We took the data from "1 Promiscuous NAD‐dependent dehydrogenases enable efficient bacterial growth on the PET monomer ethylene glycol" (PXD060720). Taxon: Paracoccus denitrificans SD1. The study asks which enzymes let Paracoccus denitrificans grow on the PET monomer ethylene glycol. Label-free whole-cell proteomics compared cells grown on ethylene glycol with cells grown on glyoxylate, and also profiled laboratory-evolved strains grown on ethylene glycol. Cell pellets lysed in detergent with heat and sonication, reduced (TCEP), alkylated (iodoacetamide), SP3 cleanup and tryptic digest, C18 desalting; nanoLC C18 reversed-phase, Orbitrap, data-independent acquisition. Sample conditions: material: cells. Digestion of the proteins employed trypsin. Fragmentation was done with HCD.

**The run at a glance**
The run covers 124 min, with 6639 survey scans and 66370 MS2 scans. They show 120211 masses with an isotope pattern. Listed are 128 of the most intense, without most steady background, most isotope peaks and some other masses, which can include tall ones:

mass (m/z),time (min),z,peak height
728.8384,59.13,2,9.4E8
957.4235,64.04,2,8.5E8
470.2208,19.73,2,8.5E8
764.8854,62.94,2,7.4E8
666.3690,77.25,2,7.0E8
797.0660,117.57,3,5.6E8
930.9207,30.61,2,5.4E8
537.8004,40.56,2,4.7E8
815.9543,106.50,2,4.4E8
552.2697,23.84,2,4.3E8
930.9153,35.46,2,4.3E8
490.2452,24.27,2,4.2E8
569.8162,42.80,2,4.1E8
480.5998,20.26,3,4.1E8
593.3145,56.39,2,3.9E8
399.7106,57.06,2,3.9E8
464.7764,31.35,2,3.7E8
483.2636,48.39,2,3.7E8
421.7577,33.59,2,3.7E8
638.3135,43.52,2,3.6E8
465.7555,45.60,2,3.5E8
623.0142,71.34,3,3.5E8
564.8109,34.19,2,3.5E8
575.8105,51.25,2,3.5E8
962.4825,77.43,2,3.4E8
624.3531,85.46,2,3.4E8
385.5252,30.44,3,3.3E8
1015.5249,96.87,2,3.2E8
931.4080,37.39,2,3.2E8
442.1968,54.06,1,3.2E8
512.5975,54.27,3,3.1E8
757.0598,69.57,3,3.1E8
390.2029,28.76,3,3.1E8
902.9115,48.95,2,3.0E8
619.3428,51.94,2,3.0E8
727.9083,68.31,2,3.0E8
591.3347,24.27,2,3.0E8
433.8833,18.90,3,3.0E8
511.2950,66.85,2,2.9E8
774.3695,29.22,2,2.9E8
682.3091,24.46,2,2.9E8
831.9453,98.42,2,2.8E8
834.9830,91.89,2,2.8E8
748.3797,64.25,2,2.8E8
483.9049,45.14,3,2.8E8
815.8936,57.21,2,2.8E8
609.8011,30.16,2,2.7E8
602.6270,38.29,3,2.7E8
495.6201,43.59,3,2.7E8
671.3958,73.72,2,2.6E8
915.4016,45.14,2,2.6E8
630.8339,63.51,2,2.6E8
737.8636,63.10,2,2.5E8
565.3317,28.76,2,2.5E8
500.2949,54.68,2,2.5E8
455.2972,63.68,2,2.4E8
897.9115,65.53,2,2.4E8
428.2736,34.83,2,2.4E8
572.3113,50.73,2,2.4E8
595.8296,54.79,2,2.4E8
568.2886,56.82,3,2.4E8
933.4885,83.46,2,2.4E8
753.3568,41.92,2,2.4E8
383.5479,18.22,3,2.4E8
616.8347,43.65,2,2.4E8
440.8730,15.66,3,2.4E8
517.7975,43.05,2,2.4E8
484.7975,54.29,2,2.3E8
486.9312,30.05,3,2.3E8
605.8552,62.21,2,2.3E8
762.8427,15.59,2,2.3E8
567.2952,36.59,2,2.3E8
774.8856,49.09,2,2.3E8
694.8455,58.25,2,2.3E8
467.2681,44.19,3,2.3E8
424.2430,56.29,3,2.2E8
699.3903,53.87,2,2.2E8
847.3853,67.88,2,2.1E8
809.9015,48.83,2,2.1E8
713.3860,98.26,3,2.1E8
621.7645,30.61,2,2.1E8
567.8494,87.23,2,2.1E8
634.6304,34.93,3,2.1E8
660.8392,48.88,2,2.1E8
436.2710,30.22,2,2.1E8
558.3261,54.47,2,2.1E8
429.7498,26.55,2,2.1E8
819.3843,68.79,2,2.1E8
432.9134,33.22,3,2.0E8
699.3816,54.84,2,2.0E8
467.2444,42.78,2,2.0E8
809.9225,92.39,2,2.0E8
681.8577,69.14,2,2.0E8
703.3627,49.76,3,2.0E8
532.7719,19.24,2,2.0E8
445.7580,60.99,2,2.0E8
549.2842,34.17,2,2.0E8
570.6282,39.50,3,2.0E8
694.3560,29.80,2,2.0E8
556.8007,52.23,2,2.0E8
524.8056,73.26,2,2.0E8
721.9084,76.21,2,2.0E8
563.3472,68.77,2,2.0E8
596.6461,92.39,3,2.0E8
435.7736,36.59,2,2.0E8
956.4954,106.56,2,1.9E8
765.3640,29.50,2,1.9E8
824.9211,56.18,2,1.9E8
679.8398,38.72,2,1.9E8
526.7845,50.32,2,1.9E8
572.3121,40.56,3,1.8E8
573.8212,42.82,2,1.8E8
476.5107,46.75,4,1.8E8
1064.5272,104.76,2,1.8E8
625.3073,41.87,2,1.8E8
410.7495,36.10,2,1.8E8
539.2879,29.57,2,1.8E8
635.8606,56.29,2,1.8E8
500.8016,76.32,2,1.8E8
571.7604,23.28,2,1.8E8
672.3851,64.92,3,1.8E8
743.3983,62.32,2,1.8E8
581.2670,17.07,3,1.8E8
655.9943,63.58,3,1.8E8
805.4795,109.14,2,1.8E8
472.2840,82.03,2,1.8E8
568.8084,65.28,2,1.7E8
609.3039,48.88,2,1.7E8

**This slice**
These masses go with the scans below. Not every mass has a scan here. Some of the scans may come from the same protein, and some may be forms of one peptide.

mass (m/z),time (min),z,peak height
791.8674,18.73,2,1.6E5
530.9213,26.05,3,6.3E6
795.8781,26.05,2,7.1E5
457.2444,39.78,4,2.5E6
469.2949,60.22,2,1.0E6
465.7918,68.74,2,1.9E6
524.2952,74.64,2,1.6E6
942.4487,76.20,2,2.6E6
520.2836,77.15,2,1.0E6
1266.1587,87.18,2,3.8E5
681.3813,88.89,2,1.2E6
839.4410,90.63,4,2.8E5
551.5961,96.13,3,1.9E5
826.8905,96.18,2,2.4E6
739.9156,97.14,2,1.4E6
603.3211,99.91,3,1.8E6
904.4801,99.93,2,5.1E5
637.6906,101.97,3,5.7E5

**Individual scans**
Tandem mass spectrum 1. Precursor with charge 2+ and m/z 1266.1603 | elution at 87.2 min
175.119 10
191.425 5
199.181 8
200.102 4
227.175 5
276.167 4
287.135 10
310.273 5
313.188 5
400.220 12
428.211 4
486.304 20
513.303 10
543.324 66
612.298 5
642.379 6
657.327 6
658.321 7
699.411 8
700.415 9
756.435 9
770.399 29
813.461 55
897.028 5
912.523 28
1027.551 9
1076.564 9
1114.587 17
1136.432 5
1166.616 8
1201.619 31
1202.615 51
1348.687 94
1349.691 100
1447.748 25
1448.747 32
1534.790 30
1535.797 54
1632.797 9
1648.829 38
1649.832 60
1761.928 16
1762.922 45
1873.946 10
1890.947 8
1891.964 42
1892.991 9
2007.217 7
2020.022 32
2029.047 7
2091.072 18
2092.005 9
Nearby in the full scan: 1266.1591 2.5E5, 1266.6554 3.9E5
Call: ILSQAQELNSVFSSDVGGGVGPLTR
Conf.: almost certain
From: Alpha/beta fold hydrolase (Pden_2788, A1B5S8)
Annotation: y1 = 175.119, a2 = 199.181, internal QA = 200.102, b2 = 227.175, y2 = 276.167, internal SQA = 287.135, internal LSQA = 400.220, y4 = 486.304, b5 = 513.303, y5 = 543.324, y7 = 699.411, y8 = 756.435, b7 = 770.399, y9 = 813.461, y10 = 912.523, y11 = 1027.551, y12 = 1114.587, b11-NH3 = 1166.616, y13 = 1201.619, y14 = 1348.687, y14 M+1 = 1349.691, y15 = 1447.748, y15 M+1 = 1448.747, y16 = 1534.790, y16 M+1 = 1535.797, y17 = 1648.829, y17 M+1 = 1649.832, y18 = 1761.928, y19-NH3 = 1873.946, y19 = 1890.947

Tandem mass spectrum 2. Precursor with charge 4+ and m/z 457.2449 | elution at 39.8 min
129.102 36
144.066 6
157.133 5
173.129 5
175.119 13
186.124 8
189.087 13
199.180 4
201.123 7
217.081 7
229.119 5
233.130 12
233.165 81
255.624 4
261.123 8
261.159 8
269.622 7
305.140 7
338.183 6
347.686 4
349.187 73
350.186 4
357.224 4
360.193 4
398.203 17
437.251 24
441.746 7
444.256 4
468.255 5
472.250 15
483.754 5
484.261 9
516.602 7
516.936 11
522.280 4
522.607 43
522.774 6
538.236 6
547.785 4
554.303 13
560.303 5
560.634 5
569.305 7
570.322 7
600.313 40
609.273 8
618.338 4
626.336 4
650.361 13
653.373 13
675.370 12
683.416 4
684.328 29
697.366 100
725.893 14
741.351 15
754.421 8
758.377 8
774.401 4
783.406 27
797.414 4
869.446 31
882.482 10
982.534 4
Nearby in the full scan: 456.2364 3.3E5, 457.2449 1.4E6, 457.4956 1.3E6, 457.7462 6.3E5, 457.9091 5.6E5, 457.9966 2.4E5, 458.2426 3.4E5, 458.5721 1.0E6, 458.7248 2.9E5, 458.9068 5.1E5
Call: FIDTVRPN[+0.9840]GKPYVYR
Conf.: highly likely
From: DUF1523 family protein (Pden_3896, A1B8W8)
Annotation: internal TV-CO = 173.129, y1 = 175.119, internal GK = 186.124, internal DT-CO = 189.087, internal TV = 201.123, internal DT = 217.081, internal ID = 229.119, internal PY-CO = 233.130, a2 = 233.165, internal PY = 261.123, b2 = 261.159, y2 = 338.183, y5 2+ = 349.187, internal TVR = 357.224, internal PYV = 360.193, internal PN[+0.9840]GK = 398.203, y3 = 437.251, y7 2+ = 441.746, internal VRPN[+0.9840] = 468.255, internal DTVR = 472.250, y12 3+ = 484.261, y13 3+ = 522.607, y9 2+ = 547.785, y14 3+ = 560.303, y14 3+ M+1 = 560.634, y4 = 600.313, y11 2+ = 675.370, y5 = 697.366, y12 2+ = 725.893, y13-H2O 2+ = 774.401, y13 2+ = 783.406, y7 = 882.482

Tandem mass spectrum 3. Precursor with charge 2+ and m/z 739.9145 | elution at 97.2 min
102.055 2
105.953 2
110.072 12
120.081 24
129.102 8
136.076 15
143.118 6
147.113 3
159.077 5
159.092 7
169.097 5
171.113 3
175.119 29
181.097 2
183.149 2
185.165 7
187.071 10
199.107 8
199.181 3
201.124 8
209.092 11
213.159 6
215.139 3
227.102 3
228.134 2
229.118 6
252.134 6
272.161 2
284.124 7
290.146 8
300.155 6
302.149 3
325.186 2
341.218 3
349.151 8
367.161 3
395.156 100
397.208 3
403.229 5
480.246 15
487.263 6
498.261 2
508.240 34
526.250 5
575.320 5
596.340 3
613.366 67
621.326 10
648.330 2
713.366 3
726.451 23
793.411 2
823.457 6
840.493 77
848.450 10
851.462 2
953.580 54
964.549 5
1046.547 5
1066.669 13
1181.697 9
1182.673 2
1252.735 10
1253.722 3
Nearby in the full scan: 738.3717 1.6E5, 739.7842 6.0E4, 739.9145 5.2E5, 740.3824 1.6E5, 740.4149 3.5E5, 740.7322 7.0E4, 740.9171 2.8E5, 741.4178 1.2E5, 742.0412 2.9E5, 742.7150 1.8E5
Call: EPADLLNLPLLDR
Conf.: almost certain
From: Transcriptional regulator, LysR family (Pden_0304, A1AYS4)
Annotation: a1 = 102.055, internal AD-CO = 159.077, internal PA = 169.097, y1 = 175.119, internal AD = 187.071, a2 = 199.107, internal DL-CO = 201.124, b2-H2O = 209.092, b2 = 227.102, internal LN = 228.134, internal DL = 229.118, internal PAD = 284.124, y2 = 290.146, internal ADL = 300.155, internal NLP = 325.186, internal LLN = 341.218, b4-H2O = 395.156, internal PADL = 397.208, y3 = 403.229, b5-H2O = 508.240, b5 = 526.250, y5-NH3 = 596.340, y5 = 613.366, b6-H2O = 621.326, y6 = 726.451, y7-NH3 = 823.457, y7 = 840.493, b8-H2O = 848.450, y8 = 953.580, y9 = 1066.669, y10 = 1181.697, y11 = 1252.735

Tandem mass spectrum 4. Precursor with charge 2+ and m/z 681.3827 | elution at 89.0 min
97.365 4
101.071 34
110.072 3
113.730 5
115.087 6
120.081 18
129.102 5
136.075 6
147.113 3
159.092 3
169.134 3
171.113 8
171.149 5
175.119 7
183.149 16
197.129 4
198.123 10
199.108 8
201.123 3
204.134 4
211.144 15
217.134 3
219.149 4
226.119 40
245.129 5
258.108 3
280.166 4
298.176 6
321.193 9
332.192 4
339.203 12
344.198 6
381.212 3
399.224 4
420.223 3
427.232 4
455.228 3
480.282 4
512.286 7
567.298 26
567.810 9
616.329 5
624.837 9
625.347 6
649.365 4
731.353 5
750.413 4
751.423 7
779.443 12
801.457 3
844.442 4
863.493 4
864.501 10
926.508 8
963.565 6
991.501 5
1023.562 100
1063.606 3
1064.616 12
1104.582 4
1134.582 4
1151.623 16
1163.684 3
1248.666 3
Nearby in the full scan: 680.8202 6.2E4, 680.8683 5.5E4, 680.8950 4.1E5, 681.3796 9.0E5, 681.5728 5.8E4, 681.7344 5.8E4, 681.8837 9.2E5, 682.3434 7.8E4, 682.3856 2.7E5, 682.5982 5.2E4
Call: LPQPFVIFTSGR
Conf.: almost certain
From: Alpha/beta fold hydrolase (Pden_2788, A1B5S8)
Annotation: imm. Q = 101.071, imm. F = 120.081, y1 = 175.119, a2 = 183.149, internal PQ-CO = 198.123, b2 = 211.144, internal PF-CO = 217.134, internal PQ = 226.119, internal PF = 245.129, b3-H2O = 321.193, b3 = 339.203, internal PFV = 344.198, y4 = 420.223, y9 2+ = 512.286, y11-NH3 2+ = 616.329, y11 2+ = 624.837, y7 = 779.443, y8 = 926.508, y9 = 1023.562, y10 = 1151.623, y11 = 1248.666
Further peaks fit a co-eluting peptide: TPVTVITGFLGAGK [z=2] - y1 = 147.113, b2 = 199.108, y2 = 204.134, b3 = 298.176, y4 = 332.192, b4 = 399.224, y7 = 649.365, y8 = 750.413

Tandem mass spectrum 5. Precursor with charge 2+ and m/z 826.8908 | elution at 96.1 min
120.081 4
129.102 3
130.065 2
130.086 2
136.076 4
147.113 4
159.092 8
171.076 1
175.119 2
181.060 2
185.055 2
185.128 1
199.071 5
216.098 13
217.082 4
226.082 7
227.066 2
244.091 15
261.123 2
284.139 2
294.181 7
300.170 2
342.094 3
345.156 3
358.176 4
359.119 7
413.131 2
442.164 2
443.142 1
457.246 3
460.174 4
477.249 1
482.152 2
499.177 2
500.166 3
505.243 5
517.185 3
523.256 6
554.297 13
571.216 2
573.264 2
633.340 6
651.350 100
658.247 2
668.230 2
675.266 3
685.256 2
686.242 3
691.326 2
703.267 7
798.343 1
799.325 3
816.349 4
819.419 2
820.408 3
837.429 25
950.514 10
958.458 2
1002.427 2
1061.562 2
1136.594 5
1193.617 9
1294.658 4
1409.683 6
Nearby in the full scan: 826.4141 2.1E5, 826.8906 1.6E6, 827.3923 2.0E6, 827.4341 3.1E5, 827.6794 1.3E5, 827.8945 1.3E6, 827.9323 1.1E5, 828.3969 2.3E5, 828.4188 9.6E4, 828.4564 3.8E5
Call: NEDTGWIWPPYFK
Conf.: almost certain
From: DUF1523 family protein (Pden_3896, A1B8W8)
Annotation: imm. F = 120.081, y1-H2O = 129.102, y1-NH3 = 130.086, imm. Y = 136.076, y1 = 147.113, imm. W = 159.092, internal DT-H2O = 199.071, a2 = 216.098, internal DT = 217.082, b2-H2O = 226.082, b2-NH3 = 227.066, b2 = 244.091, internal PY = 261.123, internal WP = 284.139, y2 = 294.181, internal WI = 300.170, b3-NH3 = 342.094, internal TGW = 345.156, internal PPY = 358.176, b3 = 359.119, b4-NH3 = 443.142, y3 = 457.246, b4 = 460.174, b5-H2O = 499.177, b5-NH3 = 500.166, internal PPYF = 505.243, b5 = 517.185, y4 = 554.297, y5 = 651.350, b6-H2O = 685.256, b6-NH3 = 686.242, b6 = 703.267, b7-H2O = 798.343, b7-NH3 = 799.325, b7 = 816.349, y6-NH3 = 820.408, y6 = 837.429, y7 = 950.514, b8 = 1002.427, y8 = 1136.594, y9 = 1193.617, y10 = 1294.658, y11 = 1409.683

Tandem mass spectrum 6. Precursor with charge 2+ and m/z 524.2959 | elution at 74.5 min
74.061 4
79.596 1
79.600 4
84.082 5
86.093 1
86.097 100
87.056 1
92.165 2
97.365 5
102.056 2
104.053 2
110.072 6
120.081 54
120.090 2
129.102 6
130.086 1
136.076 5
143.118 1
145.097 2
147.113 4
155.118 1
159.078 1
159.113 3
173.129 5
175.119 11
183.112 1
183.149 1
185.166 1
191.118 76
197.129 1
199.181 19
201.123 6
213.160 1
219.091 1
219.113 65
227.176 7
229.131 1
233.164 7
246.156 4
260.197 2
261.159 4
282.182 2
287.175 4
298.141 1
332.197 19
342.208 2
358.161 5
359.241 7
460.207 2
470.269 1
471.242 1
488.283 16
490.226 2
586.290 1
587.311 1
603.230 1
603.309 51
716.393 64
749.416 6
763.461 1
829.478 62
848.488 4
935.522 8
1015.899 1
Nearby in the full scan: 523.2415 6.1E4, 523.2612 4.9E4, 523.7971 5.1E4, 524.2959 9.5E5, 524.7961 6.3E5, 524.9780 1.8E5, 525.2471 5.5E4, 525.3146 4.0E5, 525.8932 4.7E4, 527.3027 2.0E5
Call: AFLLDEIAR
Conf.: almost certain
From: Transcriptional regulator, LysR family (Pden_0304, A1AYS4)
Annotation: imm. L/I = 86.097, imm. E = 102.056, imm. F = 120.081, y1 = 175.119, a2 = 191.118, internal LL-CO = 199.181, b2 = 219.113, internal LL = 227.176, y2-NH3 = 229.131, internal FL-CO = 233.164, y2 = 246.156, internal FL = 261.159, b3 = 332.197, internal LDE = 358.161, y3 = 359.241, y4-H2O = 470.269, internal LLDE = 471.242, y4 = 488.283, y5 = 603.309, y6 = 716.393, y7 = 829.478

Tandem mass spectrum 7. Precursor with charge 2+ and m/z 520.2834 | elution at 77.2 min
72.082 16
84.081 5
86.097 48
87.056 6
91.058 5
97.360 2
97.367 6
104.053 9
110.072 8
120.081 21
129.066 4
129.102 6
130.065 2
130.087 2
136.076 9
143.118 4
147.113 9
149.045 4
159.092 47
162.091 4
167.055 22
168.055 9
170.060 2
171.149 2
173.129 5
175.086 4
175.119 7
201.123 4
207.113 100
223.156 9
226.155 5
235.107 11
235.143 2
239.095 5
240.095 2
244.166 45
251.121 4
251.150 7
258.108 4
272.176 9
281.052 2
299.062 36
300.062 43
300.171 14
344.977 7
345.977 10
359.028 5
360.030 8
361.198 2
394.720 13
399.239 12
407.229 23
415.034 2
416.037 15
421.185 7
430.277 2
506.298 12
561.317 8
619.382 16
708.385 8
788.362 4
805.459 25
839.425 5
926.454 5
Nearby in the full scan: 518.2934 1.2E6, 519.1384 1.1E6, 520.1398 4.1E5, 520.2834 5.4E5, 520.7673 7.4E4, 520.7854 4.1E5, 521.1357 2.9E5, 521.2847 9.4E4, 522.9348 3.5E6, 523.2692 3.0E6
Call: SFWLVYPK
Conf.: almost certain
From: Transcriptional regulator, LysR family (Pden_0304, A1AYS4)
Annotation: imm. V = 72.082, imm. K-NH3 = 84.081, imm. L/I = 86.097, imm. F = 120.081, y1-H2O = 129.102, y1-NH3 = 130.087, imm. Y = 136.076, y1 = 147.113, imm. W = 159.092, a2 = 207.113, y2-H2O = 226.155, b2 = 235.107, y2 = 244.166, internal WL-CO = 272.176, internal WL = 300.171, y6-NH3 2+ = 394.720, internal WLV = 399.239, y3 = 407.229, b3 = 421.185, y4 = 506.298, y5 = 619.382, y6 = 805.459

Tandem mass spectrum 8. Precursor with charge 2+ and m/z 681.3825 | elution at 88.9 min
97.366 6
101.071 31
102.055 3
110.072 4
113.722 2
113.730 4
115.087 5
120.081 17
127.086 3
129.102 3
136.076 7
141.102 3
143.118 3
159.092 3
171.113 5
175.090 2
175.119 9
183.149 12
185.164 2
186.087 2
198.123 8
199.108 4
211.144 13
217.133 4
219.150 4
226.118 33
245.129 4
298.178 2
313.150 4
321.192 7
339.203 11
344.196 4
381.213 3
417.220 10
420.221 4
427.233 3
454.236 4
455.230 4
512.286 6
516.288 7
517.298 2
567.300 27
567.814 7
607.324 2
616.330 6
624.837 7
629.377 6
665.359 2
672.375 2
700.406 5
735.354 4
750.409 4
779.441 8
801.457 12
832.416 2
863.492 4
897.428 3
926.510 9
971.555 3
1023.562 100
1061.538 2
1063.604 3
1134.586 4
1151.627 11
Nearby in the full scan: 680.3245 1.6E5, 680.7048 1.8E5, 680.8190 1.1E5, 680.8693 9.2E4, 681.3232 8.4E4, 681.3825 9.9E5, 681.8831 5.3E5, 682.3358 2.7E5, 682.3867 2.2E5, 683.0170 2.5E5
The same precursor as scan 4 and at about the same time. The peaks in common include scan 4's y1, y4, y7, y8, y9, y9 2+, y10 and y11 2+.
Call: LPQPFVIFTSGR
Conf.: almost certain
From: Alpha/beta fold hydrolase (Pden_2788, A1B5S8)
Annotation: imm. Q = 101.071, imm. F = 120.081, y1 = 175.119, a2 = 183.149, internal PQ-CO = 198.123, b2 = 211.144, internal PF-CO = 217.133, internal PQ = 226.118, internal PF = 245.129, b3-H2O = 321.192, b3 = 339.203, internal PFV = 344.196, y4 = 420.221, y9 2+ = 512.286, y11-NH3 2+ = 616.330, y11 2+ = 624.837, precursor-H2O 2+ = 672.375, y7 = 779.441, y8 = 926.510, y9 = 1023.562, y10-NH3 = 1134.586, y10 = 1151.627

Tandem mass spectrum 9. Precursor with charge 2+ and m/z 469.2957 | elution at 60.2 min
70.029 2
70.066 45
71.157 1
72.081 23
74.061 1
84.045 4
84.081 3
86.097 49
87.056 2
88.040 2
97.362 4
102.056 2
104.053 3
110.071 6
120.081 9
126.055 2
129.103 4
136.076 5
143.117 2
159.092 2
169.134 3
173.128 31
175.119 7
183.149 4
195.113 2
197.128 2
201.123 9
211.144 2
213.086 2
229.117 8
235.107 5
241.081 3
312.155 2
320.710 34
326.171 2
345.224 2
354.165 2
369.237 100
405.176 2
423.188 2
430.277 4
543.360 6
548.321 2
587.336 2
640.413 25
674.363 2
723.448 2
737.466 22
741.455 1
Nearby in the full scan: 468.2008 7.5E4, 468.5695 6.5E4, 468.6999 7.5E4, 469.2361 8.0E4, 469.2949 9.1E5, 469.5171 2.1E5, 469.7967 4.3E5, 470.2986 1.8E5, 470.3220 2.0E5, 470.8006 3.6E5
Call: SIPPLAALR
Conf.: almost certain
From: Transcriptional regulator, LysR family (Pden_0304, A1AYS4)
Annotation: imm. P = 70.066, imm. L/I = 86.097, a2 = 173.128, y1 = 175.119, internal IP-CO = 183.149, internal PP = 195.113, b2 = 201.123, internal IP = 211.144, y6 2+ = 320.710, y7 2+ = 369.237, y4 = 430.277, y5 = 543.360, y6 = 640.413, y7 = 737.466

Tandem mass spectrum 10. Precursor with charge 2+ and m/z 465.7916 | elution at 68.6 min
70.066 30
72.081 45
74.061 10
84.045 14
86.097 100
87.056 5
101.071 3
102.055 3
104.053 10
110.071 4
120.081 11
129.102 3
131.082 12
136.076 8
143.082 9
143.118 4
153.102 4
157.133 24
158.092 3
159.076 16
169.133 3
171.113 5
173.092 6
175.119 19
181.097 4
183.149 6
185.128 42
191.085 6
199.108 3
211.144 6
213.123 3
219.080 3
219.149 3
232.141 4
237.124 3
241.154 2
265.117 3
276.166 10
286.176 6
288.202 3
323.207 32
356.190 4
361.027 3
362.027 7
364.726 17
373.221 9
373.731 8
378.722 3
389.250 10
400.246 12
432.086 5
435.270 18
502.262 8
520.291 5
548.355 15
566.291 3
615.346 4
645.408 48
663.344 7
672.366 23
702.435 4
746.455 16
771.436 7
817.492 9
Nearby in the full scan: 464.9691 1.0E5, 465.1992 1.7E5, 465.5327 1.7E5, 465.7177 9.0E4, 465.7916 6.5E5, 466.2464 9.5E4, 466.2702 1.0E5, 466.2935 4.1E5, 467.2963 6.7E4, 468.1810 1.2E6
Call: LATPLFLR
Conf.: almost certain
From: Transcriptional regulator, LysR family (Pden_0304, A1AYS4)
Annotation: imm. P = 70.066, imm. T = 74.061, imm. L/I = 86.097, imm. F = 120.081, a2 = 157.133, y1-NH3 = 158.092, internal TP-CO = 171.113, internal AT = 173.092, y1 = 175.119, internal TP-H2O = 181.097, internal PL-CO = 183.149, b2 = 185.128, internal TP = 199.108, internal PL = 211.144, b3 = 286.176, y2 = 288.202, y5 2+ = 323.207, y6-H2O 2+ = 364.726, y6 2+ = 373.731, y7-H2O 2+ = 400.246, y3 = 435.270, y4 = 548.355, y5 = 645.408, y6 = 746.455, y7 = 817.492

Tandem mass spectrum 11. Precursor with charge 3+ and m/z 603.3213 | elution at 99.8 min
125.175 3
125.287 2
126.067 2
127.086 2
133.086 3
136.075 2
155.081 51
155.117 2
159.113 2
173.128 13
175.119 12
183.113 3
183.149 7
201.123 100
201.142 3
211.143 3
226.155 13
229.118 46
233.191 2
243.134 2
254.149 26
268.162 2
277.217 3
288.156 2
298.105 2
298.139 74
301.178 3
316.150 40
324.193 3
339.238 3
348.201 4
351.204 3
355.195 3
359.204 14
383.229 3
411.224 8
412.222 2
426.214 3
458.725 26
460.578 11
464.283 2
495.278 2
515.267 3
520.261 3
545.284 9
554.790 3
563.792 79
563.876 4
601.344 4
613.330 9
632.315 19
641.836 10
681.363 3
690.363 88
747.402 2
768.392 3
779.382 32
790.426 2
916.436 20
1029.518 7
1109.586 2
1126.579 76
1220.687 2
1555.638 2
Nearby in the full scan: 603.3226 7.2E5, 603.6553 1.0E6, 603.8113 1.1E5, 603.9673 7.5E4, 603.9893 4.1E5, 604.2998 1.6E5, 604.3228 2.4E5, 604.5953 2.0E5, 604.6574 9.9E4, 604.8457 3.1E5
Call: DLSLPGVPLHFSWPSR
Conf.: almost certain
From: Alpha/beta fold hydrolase (Pden_2788, A1B5S8)
Annotation: internal PG-CO = 127.086, internal PG = 155.081, y1 = 175.119, internal LP-CO = 183.149, a2 = 201.123, internal LP = 211.143, b2 = 229.118, internal PGV = 254.149, a3 = 288.156, b3-H2O = 298.139, b3 = 316.150, internal PLH = 348.201, internal PGVP = 351.204, internal SLPG = 355.195, y3 = 359.204, b4-H2O = 411.224, y7 2+ = 458.725, internal PGVPL = 464.283, y8 2+ = 515.267, y4 = 545.284, y9-H2O 2+ = 554.790, y9 2+ = 563.792, internal PGVPLH = 601.344, y10 2+ = 613.330, y5 = 632.315, y11 2+ = 641.836, y12-H2O 2+ = 681.363, y12 2+ = 690.363, y6 = 779.382, y14 2+ = 790.426, y7 = 916.436, y8 = 1029.518, y9 = 1126.579

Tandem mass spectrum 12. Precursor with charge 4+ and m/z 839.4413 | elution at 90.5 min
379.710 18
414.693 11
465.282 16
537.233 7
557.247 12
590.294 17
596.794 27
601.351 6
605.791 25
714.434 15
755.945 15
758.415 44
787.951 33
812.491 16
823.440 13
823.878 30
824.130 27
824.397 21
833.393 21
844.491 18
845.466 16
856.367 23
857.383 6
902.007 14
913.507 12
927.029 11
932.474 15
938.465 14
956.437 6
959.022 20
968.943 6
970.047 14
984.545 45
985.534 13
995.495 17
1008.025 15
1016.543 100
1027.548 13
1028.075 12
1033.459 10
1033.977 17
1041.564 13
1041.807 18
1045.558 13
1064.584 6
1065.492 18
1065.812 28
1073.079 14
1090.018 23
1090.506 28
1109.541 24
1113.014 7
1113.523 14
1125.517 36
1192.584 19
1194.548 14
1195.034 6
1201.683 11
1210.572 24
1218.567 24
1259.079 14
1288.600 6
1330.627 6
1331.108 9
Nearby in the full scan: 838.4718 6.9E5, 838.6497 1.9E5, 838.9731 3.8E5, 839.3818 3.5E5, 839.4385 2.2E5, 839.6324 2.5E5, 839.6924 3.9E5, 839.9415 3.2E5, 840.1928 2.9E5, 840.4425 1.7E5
Call: unassigned

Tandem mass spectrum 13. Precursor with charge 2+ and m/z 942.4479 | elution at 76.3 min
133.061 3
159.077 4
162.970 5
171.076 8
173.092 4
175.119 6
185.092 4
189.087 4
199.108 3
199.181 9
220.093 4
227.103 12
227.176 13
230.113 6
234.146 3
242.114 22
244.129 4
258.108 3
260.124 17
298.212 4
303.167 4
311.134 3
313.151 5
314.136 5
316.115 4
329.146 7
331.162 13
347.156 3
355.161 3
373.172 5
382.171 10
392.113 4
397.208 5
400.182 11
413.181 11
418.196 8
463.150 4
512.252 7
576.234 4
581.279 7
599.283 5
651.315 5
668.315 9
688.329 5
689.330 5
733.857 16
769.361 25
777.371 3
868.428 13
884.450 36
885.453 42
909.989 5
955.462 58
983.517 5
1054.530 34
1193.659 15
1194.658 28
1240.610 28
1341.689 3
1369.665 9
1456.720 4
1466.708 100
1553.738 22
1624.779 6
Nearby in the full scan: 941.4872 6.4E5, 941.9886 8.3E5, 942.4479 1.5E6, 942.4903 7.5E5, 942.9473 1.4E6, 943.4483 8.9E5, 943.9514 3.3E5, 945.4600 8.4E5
Call: STAASPEWVSVTSYGWR
Conf.: almost certain
From: DUF1523 family protein (Pden_3896, A1B8W8)
Annotation: internal AS = 159.077, b2-H2O = 171.076, internal TA = 173.092, y1 = 175.119, internal SP = 185.092, b2 = 189.087, internal PE-CO = 199.108, internal PE = 227.103, internal AAS = 230.113, b3-H2O = 242.114, internal TAA = 244.129, b3 = 260.124, a4 = 303.167, b4-H2O = 313.151, internal SPE = 314.136, b4 = 331.162, b5-H2O = 400.182, internal PEW = 413.181, b5 = 418.196, internal PEWV = 512.252, y4 = 581.279, internal PEWVS = 599.283, y5 = 668.315, y12 2+ = 733.857, y6 = 769.361, y13 2+ = 777.371, y7 = 868.428, y8 = 955.462, y9 = 1054.530, y10 = 1240.610, y11 = 1369.665, y13 = 1553.738, y14 = 1624.779
Further peaks fit a co-eluting peptide: ILAEDM[+15.9949]PLVPVYQYSK [z=2] - b2 = 227.176, y2 = 234.146, b3 = 298.212, y3 = 397.208, y5 = 688.329, y7 = 884.450, y8 = 983.517, y10 = 1193.659

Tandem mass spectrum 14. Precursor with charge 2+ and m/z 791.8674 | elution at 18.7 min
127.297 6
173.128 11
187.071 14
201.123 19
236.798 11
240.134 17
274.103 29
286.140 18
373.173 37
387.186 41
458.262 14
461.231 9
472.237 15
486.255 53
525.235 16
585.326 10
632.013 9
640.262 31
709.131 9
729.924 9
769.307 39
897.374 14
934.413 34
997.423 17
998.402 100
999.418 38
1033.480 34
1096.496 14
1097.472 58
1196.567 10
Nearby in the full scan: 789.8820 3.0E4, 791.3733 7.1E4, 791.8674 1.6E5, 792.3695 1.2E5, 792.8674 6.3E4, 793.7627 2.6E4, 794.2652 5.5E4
Call: not identified
Part of the spectrum fits: LSGEVVTQENSGM[+15.9949]SK [z=2] - b2 = 201.123, b4 = 387.186, b5 = 486.255, y5 = 525.235, b6 = 585.326, y9 = 997.423, y10 = 1096.496

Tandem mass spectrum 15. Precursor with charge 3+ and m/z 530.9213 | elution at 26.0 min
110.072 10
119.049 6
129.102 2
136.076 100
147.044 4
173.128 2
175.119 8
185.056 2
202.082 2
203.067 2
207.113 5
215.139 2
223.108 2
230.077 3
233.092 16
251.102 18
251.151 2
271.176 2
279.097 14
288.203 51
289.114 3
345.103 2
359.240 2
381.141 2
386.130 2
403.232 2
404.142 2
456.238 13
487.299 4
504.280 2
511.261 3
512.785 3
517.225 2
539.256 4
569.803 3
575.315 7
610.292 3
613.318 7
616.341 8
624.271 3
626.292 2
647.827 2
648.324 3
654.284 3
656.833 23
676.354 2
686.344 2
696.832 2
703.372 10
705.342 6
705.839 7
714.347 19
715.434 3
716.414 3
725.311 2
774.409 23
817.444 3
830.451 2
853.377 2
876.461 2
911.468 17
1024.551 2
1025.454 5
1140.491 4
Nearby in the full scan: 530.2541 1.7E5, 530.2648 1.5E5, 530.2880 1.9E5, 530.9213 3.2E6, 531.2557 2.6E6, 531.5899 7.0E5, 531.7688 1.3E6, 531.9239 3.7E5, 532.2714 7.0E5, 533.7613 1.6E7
Call: YDSSNLHAQATDLR
Conf.: almost certain
From: DUF1523 family protein (Pden_3896, A1B8W8)
Annotation: imm. H = 110.072, imm. Y = 136.076, y1 = 175.119, internal DS-H2O = 185.056, internal SN = 202.082, internal DS = 203.067, a2 = 251.102, internal LH = 251.151, y2-NH3 = 271.176, b2 = 279.097, y2 = 288.203, internal SSN = 289.114, y3 = 403.232, internal DSSN = 404.142, y8 2+ = 456.238, y4 = 504.280, y9 2+ = 512.785, y10 2+ = 569.803, y5 = 575.315, y11 2+ = 613.318, y12-H2O 2+ = 647.827, y12-NH3 2+ = 648.324, y12 2+ = 656.833, y6-NH3 = 686.344, y6 = 703.372, y13-H2O 2+ = 705.342, y13-NH3 2+ = 705.839, y13 2+ = 714.347, y7 = 774.409, y8 = 911.468, y9 = 1024.551

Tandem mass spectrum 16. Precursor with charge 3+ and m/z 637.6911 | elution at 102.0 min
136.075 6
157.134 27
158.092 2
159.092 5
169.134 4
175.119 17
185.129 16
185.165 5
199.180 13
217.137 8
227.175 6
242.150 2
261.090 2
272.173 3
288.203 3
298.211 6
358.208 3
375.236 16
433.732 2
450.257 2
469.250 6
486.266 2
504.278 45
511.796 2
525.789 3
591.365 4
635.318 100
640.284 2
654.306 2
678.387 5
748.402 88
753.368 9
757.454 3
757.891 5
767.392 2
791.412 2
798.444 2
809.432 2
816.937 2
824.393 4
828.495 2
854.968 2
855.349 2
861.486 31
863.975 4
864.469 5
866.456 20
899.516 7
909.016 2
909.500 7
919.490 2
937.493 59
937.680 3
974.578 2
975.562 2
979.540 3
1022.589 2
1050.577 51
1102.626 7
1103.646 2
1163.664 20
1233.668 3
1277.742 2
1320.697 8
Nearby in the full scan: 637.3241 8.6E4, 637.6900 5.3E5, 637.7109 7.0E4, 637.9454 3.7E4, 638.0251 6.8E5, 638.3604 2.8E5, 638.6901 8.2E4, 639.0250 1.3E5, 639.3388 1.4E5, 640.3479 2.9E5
Call: AILVGHSMGALLLMESLR
Conf.: almost certain
From: Alpha/beta fold hydrolase (Pden_2788, A1B5S8)
Annotation: a2 = 157.134, y1-NH3 = 158.092, y1 = 175.119, b2 = 185.129, internal IL-CO = 199.180, internal IL = 227.175, internal GAL = 242.150, internal ME = 261.090, y2 = 288.203, b3 = 298.211, y3-NH3 = 358.208, y3 = 375.236, b9 2+ = 433.732, b10 2+ = 469.250, y4-H2O = 486.266, y4 = 504.278, b11 2+ = 525.789, b6 = 591.365, y5 = 635.318, b7 = 678.387, y6 = 748.402, y14 2+ = 757.891, b8 = 809.432, y16-H2O 2+ = 854.968, y7 = 861.486, y16 2+ = 863.975, b9 = 866.456, a10 = 909.500, b10-H2O = 919.490, b10 = 937.493, y8 = 974.578, b11 = 1050.577, y10 = 1102.626, b12 = 1163.664, y11 = 1233.668, y12 = 1320.697

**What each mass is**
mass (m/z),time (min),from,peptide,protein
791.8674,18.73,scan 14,not assigned,-
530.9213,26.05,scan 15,YDSSNLHAQATDLR,DUF1523 family protein (A1B8W8)
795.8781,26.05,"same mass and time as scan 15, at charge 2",YDSSNLHAQATDLR,DUF1523 family protein (A1B8W8)
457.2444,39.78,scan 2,FIDTVRPN[+0.9840]GKPYVYR,DUF1523 family protein (A1B8W8)
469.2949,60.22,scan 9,SIPPLAALR,"Transcriptional regulator, LysR family (A1AYS4)"
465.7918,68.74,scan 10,LATPLFLR,"Transcriptional regulator, LysR family (A1AYS4)"
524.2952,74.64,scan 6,AFLLDEIAR,"Transcriptional regulator, LysR family (A1AYS4)"
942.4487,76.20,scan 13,STAASPEWVSVTSYGWR,DUF1523 family protein (A1B8W8)
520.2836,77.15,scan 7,SFWLVYPK,"Transcriptional regulator, LysR family (A1AYS4)"
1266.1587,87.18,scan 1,ILSQAQELNSVFSSDVGGGVGPLTR,Alpha/beta fold hydrolase (A1B5S8)
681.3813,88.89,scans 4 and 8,LPQPFVIFTSGR,Alpha/beta fold hydrolase (A1B5S8)
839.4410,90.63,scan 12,not assigned,-
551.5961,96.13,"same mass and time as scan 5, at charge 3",NEDTGWIWPPYFK,DUF1523 family protein (A1B8W8)
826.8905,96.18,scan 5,NEDTGWIWPPYFK,DUF1523 family protein (A1B8W8)
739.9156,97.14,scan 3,EPADLLNLPLLDR,"Transcriptional regulator, LysR family (A1AYS4)"
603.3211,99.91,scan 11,DLSLPGVPLHFSWPSR,Alpha/beta fold hydrolase (A1B5S8)
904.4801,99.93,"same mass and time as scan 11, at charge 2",DLSLPGVPLHFSWPSR,Alpha/beta fold hydrolase (A1B5S8)
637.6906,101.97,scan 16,AILVGHSMGALLLMESLR,Alpha/beta fold hydrolase (A1B5S8)

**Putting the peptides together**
- Scans 1, 4, 8, 11 and 16: 4 peptides of Alpha/beta fold hydrolase (Pden_2788, A1B5S8). These scans cover residues 142-157, 192-209, 248-259 and 316-340 of its 357 residues.
- Scans 2, 5, 13 and 15: 4 peptides of DUF1523 family protein (Pden_3896, A1B8W8). These scans cover residues 68-126 of its 219 residues.
- Scans 3, 6, 7, 9 and 10: 5 peptides of Transcriptional regulator, LysR family (Pden_0304, A1AYS4). These scans cover residues 2-10, 46-53, 178-190, 263-270 and 283-291 of its 294 residues.